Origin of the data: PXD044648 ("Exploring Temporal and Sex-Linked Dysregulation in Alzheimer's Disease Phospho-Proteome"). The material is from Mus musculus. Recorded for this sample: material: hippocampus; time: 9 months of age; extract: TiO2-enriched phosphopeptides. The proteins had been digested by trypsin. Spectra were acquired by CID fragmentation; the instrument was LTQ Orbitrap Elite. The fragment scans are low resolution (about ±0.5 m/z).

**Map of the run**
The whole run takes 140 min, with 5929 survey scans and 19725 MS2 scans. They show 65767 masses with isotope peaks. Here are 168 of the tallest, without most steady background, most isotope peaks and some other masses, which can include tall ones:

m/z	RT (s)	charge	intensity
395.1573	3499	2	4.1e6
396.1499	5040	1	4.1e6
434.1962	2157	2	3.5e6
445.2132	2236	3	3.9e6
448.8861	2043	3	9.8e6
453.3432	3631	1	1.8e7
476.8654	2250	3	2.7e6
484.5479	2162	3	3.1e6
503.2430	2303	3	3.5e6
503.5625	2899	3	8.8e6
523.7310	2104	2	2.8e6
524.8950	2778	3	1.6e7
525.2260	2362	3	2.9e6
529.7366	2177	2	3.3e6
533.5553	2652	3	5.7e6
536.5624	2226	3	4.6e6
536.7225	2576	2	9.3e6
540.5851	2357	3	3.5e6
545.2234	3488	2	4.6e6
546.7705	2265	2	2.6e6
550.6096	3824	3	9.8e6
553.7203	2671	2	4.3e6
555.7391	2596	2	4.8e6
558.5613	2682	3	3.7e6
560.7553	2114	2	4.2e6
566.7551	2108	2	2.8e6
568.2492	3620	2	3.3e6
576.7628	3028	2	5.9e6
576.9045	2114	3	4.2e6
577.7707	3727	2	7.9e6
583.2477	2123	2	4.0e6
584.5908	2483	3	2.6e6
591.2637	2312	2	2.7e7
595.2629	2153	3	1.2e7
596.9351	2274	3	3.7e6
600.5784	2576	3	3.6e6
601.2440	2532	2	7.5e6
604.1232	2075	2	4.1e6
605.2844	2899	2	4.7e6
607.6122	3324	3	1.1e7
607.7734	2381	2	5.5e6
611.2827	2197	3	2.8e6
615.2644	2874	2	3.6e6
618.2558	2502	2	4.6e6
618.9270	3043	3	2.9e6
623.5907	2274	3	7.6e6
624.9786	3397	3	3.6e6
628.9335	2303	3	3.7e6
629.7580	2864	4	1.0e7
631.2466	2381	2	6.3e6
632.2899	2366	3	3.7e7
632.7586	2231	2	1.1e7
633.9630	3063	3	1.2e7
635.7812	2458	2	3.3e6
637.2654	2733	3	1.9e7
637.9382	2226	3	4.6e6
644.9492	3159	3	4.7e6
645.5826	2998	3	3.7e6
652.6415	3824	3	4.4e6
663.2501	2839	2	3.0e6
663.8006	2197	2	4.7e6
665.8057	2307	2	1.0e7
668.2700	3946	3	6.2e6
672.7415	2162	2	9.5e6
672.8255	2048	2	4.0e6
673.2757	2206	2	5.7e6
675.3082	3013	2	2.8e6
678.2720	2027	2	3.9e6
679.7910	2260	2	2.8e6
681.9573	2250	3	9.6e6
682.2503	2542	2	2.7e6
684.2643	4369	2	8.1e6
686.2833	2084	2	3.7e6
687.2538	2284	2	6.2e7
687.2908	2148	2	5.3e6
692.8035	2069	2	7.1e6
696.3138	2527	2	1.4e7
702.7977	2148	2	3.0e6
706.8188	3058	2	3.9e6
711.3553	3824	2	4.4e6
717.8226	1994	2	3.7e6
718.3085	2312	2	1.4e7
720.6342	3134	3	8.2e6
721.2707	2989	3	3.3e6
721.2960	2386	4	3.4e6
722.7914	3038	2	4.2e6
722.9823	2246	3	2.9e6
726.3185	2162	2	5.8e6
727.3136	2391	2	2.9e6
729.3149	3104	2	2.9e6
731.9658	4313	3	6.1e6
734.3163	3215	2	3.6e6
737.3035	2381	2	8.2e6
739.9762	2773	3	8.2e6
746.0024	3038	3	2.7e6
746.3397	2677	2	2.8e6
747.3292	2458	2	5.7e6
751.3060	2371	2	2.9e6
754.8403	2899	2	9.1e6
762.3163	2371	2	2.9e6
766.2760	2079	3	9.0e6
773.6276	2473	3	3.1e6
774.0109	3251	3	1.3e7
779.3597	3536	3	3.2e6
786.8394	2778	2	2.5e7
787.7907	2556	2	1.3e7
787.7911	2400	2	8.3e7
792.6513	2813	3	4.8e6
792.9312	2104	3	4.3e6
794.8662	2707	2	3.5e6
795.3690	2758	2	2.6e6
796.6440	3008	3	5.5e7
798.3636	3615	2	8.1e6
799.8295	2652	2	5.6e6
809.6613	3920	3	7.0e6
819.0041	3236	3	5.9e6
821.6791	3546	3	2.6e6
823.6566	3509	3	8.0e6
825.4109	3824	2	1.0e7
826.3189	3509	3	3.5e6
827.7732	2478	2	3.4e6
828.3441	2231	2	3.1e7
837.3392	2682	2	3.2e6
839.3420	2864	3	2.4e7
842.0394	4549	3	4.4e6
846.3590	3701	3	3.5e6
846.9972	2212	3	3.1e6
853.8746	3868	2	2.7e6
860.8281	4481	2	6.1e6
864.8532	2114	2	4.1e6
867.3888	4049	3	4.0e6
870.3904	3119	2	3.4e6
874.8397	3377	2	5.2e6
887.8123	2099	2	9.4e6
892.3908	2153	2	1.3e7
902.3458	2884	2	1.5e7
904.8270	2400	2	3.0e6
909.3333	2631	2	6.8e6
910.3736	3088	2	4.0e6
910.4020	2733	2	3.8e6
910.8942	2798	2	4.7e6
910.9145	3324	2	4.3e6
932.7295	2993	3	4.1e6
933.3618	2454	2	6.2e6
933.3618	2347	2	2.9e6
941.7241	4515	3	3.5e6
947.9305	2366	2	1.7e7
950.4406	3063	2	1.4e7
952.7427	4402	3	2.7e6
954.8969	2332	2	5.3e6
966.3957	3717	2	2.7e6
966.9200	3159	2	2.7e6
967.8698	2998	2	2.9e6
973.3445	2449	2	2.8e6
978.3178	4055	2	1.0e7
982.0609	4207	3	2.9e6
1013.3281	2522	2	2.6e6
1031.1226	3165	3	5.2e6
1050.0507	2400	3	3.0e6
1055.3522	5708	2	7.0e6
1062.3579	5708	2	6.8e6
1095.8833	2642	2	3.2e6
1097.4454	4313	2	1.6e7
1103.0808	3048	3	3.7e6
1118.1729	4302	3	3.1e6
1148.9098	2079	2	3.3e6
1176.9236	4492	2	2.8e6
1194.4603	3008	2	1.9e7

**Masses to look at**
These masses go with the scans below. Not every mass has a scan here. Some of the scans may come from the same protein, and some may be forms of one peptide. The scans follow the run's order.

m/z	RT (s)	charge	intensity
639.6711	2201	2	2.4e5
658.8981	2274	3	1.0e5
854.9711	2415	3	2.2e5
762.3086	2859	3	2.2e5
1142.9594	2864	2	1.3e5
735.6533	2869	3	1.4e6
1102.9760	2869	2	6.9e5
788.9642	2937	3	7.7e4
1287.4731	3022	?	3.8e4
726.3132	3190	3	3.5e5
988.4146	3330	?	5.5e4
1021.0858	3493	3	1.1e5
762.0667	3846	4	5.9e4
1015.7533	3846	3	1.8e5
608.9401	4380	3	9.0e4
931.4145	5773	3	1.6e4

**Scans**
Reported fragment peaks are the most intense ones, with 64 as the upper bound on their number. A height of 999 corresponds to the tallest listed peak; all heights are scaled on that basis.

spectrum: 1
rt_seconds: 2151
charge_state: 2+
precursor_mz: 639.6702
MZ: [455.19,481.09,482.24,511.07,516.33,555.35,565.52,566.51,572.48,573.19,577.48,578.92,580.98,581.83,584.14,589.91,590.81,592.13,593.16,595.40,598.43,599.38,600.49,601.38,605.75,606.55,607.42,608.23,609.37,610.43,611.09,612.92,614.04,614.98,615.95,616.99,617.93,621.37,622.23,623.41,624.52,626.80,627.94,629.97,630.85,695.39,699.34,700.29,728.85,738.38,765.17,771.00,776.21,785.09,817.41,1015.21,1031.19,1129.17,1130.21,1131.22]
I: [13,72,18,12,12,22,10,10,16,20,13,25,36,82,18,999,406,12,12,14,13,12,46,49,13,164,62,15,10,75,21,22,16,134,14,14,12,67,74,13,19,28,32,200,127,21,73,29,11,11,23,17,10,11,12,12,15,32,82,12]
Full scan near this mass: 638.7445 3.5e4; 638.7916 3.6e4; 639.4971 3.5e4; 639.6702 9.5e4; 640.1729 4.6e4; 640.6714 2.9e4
Sequence: EEDES[Phospho]DDDNM (strong, 90%)
Protein: Proteasome subunit alpha type-3 (Psma3, O70435)
Ions assigned:
* 1129.17 = b9

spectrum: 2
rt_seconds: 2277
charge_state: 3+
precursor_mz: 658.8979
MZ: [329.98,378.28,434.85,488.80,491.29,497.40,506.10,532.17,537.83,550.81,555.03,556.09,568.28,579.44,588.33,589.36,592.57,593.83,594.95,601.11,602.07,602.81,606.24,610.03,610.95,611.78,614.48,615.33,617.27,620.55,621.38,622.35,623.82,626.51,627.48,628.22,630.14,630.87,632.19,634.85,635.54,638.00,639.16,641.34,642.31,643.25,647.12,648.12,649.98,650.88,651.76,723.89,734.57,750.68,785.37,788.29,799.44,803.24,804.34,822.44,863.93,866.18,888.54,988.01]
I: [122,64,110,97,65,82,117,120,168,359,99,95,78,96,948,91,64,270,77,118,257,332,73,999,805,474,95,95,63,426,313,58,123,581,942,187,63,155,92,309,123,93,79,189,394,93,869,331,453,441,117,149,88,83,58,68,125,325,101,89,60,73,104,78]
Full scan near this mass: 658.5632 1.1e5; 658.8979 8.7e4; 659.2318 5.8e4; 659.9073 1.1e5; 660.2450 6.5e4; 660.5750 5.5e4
Sequence: unidentified

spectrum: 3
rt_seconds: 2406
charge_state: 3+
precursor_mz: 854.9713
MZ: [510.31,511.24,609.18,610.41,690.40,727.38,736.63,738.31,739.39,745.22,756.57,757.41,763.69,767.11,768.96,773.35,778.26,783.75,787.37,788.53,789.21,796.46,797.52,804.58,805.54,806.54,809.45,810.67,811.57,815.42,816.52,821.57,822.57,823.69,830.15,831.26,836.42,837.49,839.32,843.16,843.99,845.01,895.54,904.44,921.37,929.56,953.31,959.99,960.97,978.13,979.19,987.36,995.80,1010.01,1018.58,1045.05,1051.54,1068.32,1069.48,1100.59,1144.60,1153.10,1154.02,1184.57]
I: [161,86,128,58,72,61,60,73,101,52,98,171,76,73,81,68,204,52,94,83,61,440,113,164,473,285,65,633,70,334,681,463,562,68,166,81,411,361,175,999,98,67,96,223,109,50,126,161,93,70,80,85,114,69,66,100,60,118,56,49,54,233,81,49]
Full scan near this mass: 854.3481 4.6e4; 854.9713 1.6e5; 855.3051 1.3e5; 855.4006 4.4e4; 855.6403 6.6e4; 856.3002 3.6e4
Sequence: EESEDDQNHS[Phospho]DEDNTEVS[Phospho]PVK (moderate, 65%); alternatively EES[Phospho]EDDQNHSDEDNTEVS[Phospho]PVK (very weak, 35%)
Positional isomers that this scan does not fully resolve.
Protein: Ras-specific guanine nucleotide-releasing factor 1 (Rasgrf1, P27671)
Ions assigned (first sequence):
* 609.18 = y5
* 738.31 = y6
* 839.32 = y7
* 953.31 = y8
* 1068.32 = y9
* 987.36 = y16++
* 1045.05 = y17++
* 1153.10 = y19++
* 768.96 = y19+++
* 805.54 = b13++
* 995.80 = y17-H3PO4++
* 756.57 = b13-H3PO4++
* 822.57 = precursor-H3PO4+++
* 1069.48 = y9 isotope

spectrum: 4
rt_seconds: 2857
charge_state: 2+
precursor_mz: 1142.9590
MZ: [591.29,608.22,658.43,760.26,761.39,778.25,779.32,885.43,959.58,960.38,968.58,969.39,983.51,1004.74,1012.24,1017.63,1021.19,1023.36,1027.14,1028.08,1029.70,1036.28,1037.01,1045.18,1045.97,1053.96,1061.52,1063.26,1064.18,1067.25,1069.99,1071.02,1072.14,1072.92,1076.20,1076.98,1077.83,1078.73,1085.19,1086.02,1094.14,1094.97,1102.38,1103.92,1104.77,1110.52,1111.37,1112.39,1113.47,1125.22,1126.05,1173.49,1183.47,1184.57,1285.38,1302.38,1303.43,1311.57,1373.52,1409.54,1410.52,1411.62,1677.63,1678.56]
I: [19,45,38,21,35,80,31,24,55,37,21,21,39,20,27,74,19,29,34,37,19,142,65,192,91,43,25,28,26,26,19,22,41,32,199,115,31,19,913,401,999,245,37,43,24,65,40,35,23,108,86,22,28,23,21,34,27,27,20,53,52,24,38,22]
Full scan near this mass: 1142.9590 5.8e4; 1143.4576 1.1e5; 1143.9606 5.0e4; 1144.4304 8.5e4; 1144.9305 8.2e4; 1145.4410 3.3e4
Sequence: NHPGSDTS[Phospho]PEAEASS[Phospho]GGGGVALK (weak, 55%); alternatively NHPGSDTS[Phospho]PEAEAS[Phospho]SGGGGVALK (very weak, 30%); alternatively NHPGSDT[Phospho]SPEAEASS[Phospho]GGGGVALK (very weak, 5%)
Positional isomers that this scan does not fully resolve.
Protein: Large neutral amino acids transporter small subunit 2 (Slc7a8, Q9QXW9)
Ions assigned (first sequence):
* 658.43 = y8
* 983.51 = y11
* 1183.47 = y13
* 1409.54 = y15
* 1677.63 = y17
* 608.22 = b6
* 1102.38 = b10
* 1173.49 = b11
* 1302.38 = b12
* 1373.52 = b13
* 885.43 = y11-H3PO4
* 1311.57 = y15-H3PO4
* 1037.01 = y22-H3PO4++
* 591.29 = b6-NH3
* 778.25 = b8-H3PO4
* 1285.38 = b12-NH3
* 1094.14 = precursor-H3PO4++
* 779.32 = b8-H3PO4 isotope
* 1184.57 = y13 isotope
* 1303.43 = b12 isotope
* 1410.52 = y15 isotope
* 1678.56 = y17 isotope

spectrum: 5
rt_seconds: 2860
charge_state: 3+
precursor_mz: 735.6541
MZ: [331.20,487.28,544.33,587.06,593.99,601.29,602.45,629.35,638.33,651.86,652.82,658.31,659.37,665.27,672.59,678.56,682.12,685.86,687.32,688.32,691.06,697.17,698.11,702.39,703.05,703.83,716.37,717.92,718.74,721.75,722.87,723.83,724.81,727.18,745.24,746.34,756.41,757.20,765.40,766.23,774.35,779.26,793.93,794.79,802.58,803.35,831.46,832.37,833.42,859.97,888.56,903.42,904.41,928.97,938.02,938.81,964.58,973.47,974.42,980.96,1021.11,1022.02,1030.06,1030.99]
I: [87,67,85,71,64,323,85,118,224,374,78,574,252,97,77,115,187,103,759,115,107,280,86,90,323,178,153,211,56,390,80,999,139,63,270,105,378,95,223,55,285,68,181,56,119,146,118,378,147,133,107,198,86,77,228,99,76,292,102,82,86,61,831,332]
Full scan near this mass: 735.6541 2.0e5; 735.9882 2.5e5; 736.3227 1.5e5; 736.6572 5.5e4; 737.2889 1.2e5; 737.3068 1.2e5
Sequence: NHPGSDTS[Phospho]PEAEASSGGGGVALK (moderate, 65%); alternatively NHPGS[Phospho]DTSPEAEASSGGGGVALK (very weak, 25%); alternatively NHPGSDT[Phospho]SPEAEASSGGGGVALK (very weak, 10%)
Positional isomers that this scan does not fully resolve.
Protein: Large neutral amino acids transporter small subunit 2 (Slc7a8, Q9QXW9)
Ions assigned (first sequence):
* 331.20 = y3
* 487.28 = y5
* 544.33 = y6
* 601.29 = y7
* 658.31 = y8
* 745.24 = y9
* 832.37 = y10
* 903.42 = y11
* 665.27 = y15++
* 587.06 = b11++
* 651.86 = b12++
* 687.32 = b13++
* 774.35 = b15++
* 831.46 = b17++
* 859.97 = b18++
* 888.56 = b19++
* 938.02 = b20++
* 973.47 = b21++
* 1030.06 = b22++
* 638.33 = b13-H3PO4++
* 721.75 = b14-H2O++
* 765.40 = b15-H2O++
* 980.96 = b22-H3PO4++
* 703.05 = precursor-H3PO4+++
* 602.45 = y7 isotope
* 659.37 = y8 isotope
* 746.34 = y9 isotope
* 833.42 = y10 isotope
* 904.41 = y11 isotope

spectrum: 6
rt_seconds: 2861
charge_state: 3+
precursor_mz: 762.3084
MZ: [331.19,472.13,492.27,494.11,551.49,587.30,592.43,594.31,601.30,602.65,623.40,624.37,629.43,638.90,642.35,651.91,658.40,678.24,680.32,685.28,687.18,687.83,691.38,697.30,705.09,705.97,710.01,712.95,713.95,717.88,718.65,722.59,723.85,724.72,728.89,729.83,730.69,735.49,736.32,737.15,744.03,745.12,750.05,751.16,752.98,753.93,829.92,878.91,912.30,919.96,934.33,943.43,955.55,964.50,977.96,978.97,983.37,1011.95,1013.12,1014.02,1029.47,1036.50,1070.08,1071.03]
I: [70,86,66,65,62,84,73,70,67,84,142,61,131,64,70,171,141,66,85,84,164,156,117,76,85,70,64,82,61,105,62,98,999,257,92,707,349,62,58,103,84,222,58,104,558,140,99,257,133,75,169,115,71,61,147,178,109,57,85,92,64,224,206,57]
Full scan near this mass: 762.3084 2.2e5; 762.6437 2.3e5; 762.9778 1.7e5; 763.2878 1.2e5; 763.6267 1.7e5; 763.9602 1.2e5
Sequence: NHPGSDTS[Phospho]PEAEAS[Phospho]SGGGGVALK (very weak, 35%); alternatively NHPGSDTS[Phospho]PEAEASS[Phospho]GGGGVALK (very weak, 30%); alternatively NHPGS[Phospho]DTSPEAEAS[Phospho]SGGGGVALK (very weak, 15%); alternatively NHPGS[Phospho]DTSPEAEASS[Phospho]GGGGVALK (very weak, 10%)
Positional isomers that this scan does not fully resolve.
Protein: Large neutral amino acids transporter small subunit 2 (Slc7a8, Q9QXW9)
Ions assigned (first sequence):
* 331.19 = y3
* 601.30 = y7
* 658.40 = y8
* 912.30 = y10
* 983.37 = y11
* 492.27 = y11++
* 592.43 = y13++
* 705.09 = y15++
* 587.30 = b11++
* 651.91 = b12++
* 687.18 = b13++
* 977.96 = b20++
* 1070.08 = b22++
* 602.65 = b12-H3PO4++
* 964.50 = b21-H3PO4++
* 729.83 = precursor-H3PO4+++

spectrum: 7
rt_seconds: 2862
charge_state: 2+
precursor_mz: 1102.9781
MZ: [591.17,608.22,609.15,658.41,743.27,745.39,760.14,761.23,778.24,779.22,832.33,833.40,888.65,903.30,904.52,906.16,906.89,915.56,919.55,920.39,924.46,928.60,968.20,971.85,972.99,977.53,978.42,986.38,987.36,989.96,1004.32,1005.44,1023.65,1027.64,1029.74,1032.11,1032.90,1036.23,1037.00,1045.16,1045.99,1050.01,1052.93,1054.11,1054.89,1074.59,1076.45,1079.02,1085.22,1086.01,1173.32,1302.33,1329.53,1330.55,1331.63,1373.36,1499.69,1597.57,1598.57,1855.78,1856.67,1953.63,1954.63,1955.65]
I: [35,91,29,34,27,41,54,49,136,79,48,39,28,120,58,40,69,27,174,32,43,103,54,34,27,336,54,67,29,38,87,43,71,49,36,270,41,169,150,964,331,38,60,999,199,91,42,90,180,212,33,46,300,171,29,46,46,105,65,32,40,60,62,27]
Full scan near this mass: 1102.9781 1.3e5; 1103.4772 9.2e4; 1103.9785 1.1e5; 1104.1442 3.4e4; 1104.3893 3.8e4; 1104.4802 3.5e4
Sequence: NHPGSDTS[Phospho]PEAEASSGGGGVALK (strong, 90%); alternatively NHPGSDT[Phospho]SPEAEASSGGGGVALK (very weak, 5%)
Positional isomers that this scan does not fully resolve.
Protein: Large neutral amino acids transporter small subunit 2 (Slc7a8, Q9QXW9)
Ions assigned (first sequence):
* 658.41 = y8
* 745.39 = y9
* 832.33 = y10
* 903.30 = y11
* 1329.53 = y15
* 1597.57 = y17
* 1953.63 = y21
* 977.53 = y21++
* 608.22 = b6
* 1173.32 = b11
* 1302.33 = b12
* 1373.36 = b13
* 1499.69 = y17-H3PO4
* 1855.78 = y21-H3PO4
* 591.17 = b6-NH3
* 778.24 = b8-H3PO4
* 1004.32 = b10-H3PO4
* 1085.22 = b10-NH3
* 924.46 = b21-H3PO4++
* 928.60 = y21-H3PO4++ or y20++
* 1054.11 = precursor-H3PO4++
* 609.15 = b6 isotope
* 779.22 = b8-H3PO4 isotope
* 1005.44 = b10-H3PO4 isotope
* 1330.55 = y15 isotope
* 1598.57 = y17 isotope
* 1954.63 = y21 isotope

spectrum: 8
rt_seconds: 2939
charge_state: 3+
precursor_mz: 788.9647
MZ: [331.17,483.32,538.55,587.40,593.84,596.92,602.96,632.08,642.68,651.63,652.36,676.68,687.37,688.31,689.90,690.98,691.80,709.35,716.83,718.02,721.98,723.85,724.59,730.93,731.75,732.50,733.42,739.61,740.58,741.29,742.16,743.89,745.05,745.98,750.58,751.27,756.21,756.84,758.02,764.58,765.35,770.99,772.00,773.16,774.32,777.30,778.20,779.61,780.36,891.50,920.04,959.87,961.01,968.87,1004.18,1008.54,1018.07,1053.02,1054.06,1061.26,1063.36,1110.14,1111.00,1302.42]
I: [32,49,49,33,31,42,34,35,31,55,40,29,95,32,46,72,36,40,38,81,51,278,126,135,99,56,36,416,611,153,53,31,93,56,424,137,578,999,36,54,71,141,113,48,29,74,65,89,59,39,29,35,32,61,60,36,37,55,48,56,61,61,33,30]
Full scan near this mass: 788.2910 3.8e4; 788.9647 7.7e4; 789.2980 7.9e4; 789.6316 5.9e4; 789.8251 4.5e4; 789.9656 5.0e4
Sequence: NHPGSDTS[Phospho]PEAEAS[Phospho]S[Phospho]GGGGVALK (strong, 85%); alternatively NHPGS[Phospho]DTSPEAEAS[Phospho]S[Phospho]GGGGVALK (very weak, 10%)
Positional isomers that this scan does not fully resolve.
Protein: Large neutral amino acids transporter small subunit 2 (Slc7a8, Q9QXW9)
Ions assigned (first sequence):
* 1063.36 = y11
* 596.92 = y12++
* 751.27 = y22+++
* 709.35 = b7
* 587.40 = b11++
* 1302.42 = b12
* 687.37 = b13++
* 770.99 = b14++
* 1018.07 = b20++
* 483.32 = y11-H3PO4++
* 538.55 = b11-H3PO4++
* 602.96 = b12-H3PO4++
* 721.98 = b14-H3PO4++
* 745.05 = y22-H2O+++ or y15++
* 756.21 = precursor-H3PO4+++

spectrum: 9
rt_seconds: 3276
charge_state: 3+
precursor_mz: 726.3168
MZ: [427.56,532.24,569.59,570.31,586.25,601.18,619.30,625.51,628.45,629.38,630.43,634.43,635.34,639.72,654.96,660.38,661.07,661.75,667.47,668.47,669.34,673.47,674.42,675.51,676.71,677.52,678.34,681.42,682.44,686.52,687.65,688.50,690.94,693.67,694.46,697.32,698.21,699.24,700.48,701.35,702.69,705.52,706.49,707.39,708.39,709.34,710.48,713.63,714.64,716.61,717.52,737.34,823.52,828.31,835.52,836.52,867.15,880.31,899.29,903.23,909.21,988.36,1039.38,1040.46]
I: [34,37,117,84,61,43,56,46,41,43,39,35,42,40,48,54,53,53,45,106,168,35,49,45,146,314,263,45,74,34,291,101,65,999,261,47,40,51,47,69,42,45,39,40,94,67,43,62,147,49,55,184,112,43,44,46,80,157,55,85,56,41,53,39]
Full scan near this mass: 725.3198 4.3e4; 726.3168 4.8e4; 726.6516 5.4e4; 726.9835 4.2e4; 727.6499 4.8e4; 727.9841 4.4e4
Sequence: MAIESPPPSEPAAAEC[Carbamidomethyl]QS[Phospho]PK (very strong, 99%)
Protein: Caskin-1 (Caskin1, Q6P9K8)
Ions assigned:
* 699.24 = y5
* 828.31 = y6
* 899.29 = y7
* 569.59 = y10++
* 867.15 = y16++
* 532.24 = b5
* 629.38 = b6
* 1039.38 = b10
* 708.39 = b7-H2O
* 677.52 = y13-H3PO4++ or y12++
* 823.52 = y15++ or b8
* 693.67 = precursor-H3PO4+++

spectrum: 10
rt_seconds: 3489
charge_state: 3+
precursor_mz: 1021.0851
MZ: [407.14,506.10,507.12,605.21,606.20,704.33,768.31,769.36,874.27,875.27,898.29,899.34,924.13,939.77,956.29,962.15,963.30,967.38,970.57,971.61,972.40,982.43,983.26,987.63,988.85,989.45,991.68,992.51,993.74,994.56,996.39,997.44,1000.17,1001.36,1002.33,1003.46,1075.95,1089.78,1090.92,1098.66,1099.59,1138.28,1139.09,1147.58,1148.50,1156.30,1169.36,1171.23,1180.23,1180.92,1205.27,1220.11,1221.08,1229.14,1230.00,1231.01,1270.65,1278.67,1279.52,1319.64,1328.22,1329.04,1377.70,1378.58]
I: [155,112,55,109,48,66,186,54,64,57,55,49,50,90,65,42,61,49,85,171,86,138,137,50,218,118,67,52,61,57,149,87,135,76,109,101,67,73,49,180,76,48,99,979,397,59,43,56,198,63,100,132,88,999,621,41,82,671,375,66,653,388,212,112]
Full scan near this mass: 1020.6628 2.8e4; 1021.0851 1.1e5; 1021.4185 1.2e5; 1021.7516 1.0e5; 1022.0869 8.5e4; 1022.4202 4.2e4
Sequence: M[Oxidation]C[Carbamidomethyl]VVVYPQEGNS[Phospho]GAEETTDDLEEQHK (weak, 55%); alternatively M[Oxidation]C[Carbamidomethyl]VVVYPQEGNSGAEET[Phospho]TDDLEEQHK (very weak, 20%); alternatively M[Oxidation]C[Carbamidomethyl]VVVYPQEGNSGAEETT[Phospho]DDLEEQHK (very weak, 15%)
Positional isomers that this scan does not fully resolve.
Protein: Large neutral amino acids transporter small subunit 2 (Slc7a8, Q9QXW9)
Ions assigned (first sequence):
* 898.29 = y7
* 970.57 = y17++
* 1147.58 = y20++
* 1229.14 = y21++
* 1278.67 = y22++
* 1328.22 = y23++
* 1377.70 = y24++
* 407.14 = b3
* 506.10 = b4
* 605.21 = b5
* 768.31 = b6
* 996.39 = y8-NH3
* 1180.23 = y21-H3PO4++
* 1220.11 = y21-H2O++
* 1098.66 = y20-H3PO4++ or y19++
* 988.85 = precursor-H3PO4+++
* 606.20 = b5 isotope
* 769.36 = b6 isotope
* 997.44 = y8-NH3 isotope

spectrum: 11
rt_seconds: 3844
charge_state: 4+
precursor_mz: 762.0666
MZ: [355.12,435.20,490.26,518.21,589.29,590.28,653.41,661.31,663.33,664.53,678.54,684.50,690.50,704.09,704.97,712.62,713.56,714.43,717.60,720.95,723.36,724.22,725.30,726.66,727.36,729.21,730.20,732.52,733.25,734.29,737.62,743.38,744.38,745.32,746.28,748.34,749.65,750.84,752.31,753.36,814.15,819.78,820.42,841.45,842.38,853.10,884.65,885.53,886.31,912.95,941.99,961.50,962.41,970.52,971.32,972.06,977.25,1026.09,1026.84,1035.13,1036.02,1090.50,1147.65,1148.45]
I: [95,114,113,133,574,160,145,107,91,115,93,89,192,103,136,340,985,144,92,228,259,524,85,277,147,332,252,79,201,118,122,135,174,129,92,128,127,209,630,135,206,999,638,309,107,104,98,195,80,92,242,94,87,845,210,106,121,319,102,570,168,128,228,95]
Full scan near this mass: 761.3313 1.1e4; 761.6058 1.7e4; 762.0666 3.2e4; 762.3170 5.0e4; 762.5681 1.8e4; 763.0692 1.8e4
Sequence: MC[Carbamidomethyl]VVVYPQEGNSGAEET[Phospho]TDDLEEQHK (weak, 40%); alternatively MC[Carbamidomethyl]VVVYPQEGNSGAEETT[Phospho]DDLEEQHK (very weak, 30%); alternatively MC[Carbamidomethyl]VVVYPQEGNS[Phospho]GAEETTDDLEEQHK (very weak, 25%)
Positional isomers that this scan does not fully resolve.
Protein: Large neutral amino acids transporter small subunit 2 (Slc7a8, Q9QXW9)
Ions assigned (first sequence):
* 841.45 = y14++
* 941.99 = y16++
* 970.52 = y17++
* 1035.13 = y18++
* 690.50 = y18+++
* 1147.65 = y20++
* 819.78 = y21+++
* 490.26 = b4
* 589.29 = b5
* 752.31 = b6
* 732.52 = y20-H3PO4+++
* 590.28 = b5 isotope
* 753.36 = b6 isotope

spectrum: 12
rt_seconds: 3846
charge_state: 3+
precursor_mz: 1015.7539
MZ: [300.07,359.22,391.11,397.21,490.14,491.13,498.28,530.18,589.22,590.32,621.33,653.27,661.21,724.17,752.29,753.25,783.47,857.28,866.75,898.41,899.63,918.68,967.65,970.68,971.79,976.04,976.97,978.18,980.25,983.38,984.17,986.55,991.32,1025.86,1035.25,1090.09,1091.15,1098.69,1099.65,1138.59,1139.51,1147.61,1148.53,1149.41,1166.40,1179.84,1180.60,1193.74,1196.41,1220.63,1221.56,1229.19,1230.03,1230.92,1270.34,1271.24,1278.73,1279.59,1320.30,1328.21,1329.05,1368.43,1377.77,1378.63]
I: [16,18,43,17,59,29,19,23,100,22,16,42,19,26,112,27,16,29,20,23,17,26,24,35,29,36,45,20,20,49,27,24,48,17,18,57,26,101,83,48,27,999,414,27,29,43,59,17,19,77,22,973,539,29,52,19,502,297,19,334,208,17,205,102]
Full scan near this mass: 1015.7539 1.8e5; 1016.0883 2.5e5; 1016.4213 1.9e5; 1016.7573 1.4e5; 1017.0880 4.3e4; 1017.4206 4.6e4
Sequence: MC[Carbamidomethyl]VVVYPQEGNS[Phospho]GAEETTDDLEEQHK (weak, 55%); alternatively MC[Carbamidomethyl]VVVYPQEGNSGAEET[Phospho]TDDLEEQHK (very weak, 20%); alternatively MC[Carbamidomethyl]VVVYPQEGNSGAEETT[Phospho]DDLEEQHK (very weak, 15%)
Positional isomers that this scan does not fully resolve.
Protein: Large neutral amino acids transporter small subunit 2 (Slc7a8, Q9QXW9)
Ions assigned (first sequence):
* 898.41 = y7
* 1147.61 = y20++
* 1229.19 = y21++
* 1278.73 = y22++
* 1328.21 = y23++
* 1377.77 = y24++
* 391.11 = b3
* 490.14 = b4
* 589.22 = b5
* 752.29 = b6
* 653.27 = y5-NH3
* 866.75 = b16-H3PO4++
* 1098.69 = y20-H3PO4++ or y19++
* 590.32 = b5 isotope
* 753.25 = b6 isotope

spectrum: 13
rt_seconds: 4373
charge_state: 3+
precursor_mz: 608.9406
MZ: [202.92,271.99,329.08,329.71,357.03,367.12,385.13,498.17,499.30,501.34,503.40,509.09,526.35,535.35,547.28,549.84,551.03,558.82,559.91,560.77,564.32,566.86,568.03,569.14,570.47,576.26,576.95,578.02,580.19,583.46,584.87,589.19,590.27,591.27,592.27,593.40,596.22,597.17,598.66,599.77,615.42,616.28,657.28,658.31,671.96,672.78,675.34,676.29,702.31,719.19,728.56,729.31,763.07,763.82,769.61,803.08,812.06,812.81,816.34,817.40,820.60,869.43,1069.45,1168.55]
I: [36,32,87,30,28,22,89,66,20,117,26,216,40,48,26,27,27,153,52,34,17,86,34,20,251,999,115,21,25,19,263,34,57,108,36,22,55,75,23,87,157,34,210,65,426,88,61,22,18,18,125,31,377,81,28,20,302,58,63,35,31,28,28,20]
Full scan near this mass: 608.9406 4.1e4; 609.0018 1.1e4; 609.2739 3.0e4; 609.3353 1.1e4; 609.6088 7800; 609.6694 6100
Sequence: no peptide assigned

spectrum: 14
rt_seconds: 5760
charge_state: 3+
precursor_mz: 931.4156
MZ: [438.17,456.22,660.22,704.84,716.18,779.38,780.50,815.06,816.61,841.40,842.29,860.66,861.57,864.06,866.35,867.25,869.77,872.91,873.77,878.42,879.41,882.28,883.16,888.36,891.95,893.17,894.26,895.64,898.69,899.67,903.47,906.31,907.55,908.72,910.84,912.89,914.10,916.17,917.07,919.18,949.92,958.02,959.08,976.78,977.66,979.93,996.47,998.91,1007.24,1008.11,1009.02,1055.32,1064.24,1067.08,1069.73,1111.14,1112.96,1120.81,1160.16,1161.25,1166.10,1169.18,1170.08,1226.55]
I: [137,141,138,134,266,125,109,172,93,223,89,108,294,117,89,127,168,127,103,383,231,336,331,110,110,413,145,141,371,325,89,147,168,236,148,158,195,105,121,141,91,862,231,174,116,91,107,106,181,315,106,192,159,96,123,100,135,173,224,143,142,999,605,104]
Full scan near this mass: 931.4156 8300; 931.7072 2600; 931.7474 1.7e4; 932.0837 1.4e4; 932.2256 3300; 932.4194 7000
Sequence: ENVIPLLVTS[Phospho]NSDQFLTT[Phospho]PDGDEK (weak, 40%); alternatively ENVIPLLVTSNS[Phospho]DQFLTT[Phospho]PDGDEK (very weak, 30%); alternatively ENVIPLLVT[Phospho]SNSDQFLTT[Phospho]PDGDEK (very weak, 15%)
Positional isomers that this scan does not fully resolve.
Protein: Transmembrane anterior posterior transformation protein 1 (Tapt1, Q4VBD2)
Ions assigned (first sequence):
* 660.22 = y6
* 841.40 = y7
* 1055.32 = y9
* 907.55 = y15++
* 958.02 = y16++
* 1007.24 = y17++
* 1064.24 = y18++
* 1169.18 = y20++
* 456.22 = b4
* 779.38 = b7
* 878.42 = b8
* 438.17 = b4-H2O
* 898.69 = precursor-H3PO4+++
* 842.29 = y7 isotope
* 879.41 = b8 isotope

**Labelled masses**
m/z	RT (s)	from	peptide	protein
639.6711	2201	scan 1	EEDES[Phospho]DDDNM	Psma3
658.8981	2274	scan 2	unknown	-
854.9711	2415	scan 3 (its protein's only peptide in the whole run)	EESEDDQNHS[Phospho]DEDNTEVS[Phospho]PVK (site uncertain)	Rasgrf1 (rests on one peptide)
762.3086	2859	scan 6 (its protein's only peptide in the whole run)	NHPGSDTS[Phospho]PEAEAS[Phospho]SGGGGVALK (site uncertain)	Slc7a8 (rests on one peptide)
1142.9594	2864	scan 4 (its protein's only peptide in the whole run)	NHPGSDTS[Phospho]PEAEASS[Phospho]GGGGVALK (site uncertain)	Slc7a8 (rests on one peptide)
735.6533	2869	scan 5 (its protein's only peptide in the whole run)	NHPGSDTS[Phospho]PEAEASSGGGGVALK (site uncertain)	Slc7a8 (rests on one peptide)
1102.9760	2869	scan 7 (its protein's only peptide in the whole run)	NHPGSDTS[Phospho]PEAEASSGGGGVALK (site uncertain)	Slc7a8 (rests on one peptide)
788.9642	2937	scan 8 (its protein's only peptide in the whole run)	NHPGSDTS[Phospho]PEAEAS[Phospho]S[Phospho]GGGGVALK (site uncertain)	Slc7a8 (rests on one peptide)
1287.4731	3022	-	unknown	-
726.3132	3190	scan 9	MAIESPPPSEPAAAEC[Carbamidomethyl]QS[Phospho]PK	Caskin1
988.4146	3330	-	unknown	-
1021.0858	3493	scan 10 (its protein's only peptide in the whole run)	M[Oxidation]C[Carbamidomethyl]VVVYPQEGNS[Phospho]GAEETTDDLEEQHK (site uncertain)	Slc7a8 (rests on one peptide)
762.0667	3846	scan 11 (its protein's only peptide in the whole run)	MC[Carbamidomethyl]VVVYPQEGNSGAEET[Phospho]TDDLEEQHK (site uncertain)	Slc7a8 (rests on one peptide)
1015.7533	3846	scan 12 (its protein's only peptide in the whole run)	MC[Carbamidomethyl]VVVYPQEGNS[Phospho]GAEETTDDLEEQHK (site uncertain)	Slc7a8 (rests on one peptide)
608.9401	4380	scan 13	unknown	-
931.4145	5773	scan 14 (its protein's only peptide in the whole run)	ENVIPLLVTS[Phospho]NSDQFLTT[Phospho]PDGDEK (site uncertain)	Tapt1 (rests on one peptide)

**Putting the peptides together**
- Scans 4, 5, 6, 7, 8, 10, 11 and 12: 2 peptides of Large neutral amino acids transporter small subunit 2 (Slc7a8, Q9QXW9). These scans cover residues 14-36 and 489-514 of its 531 residues.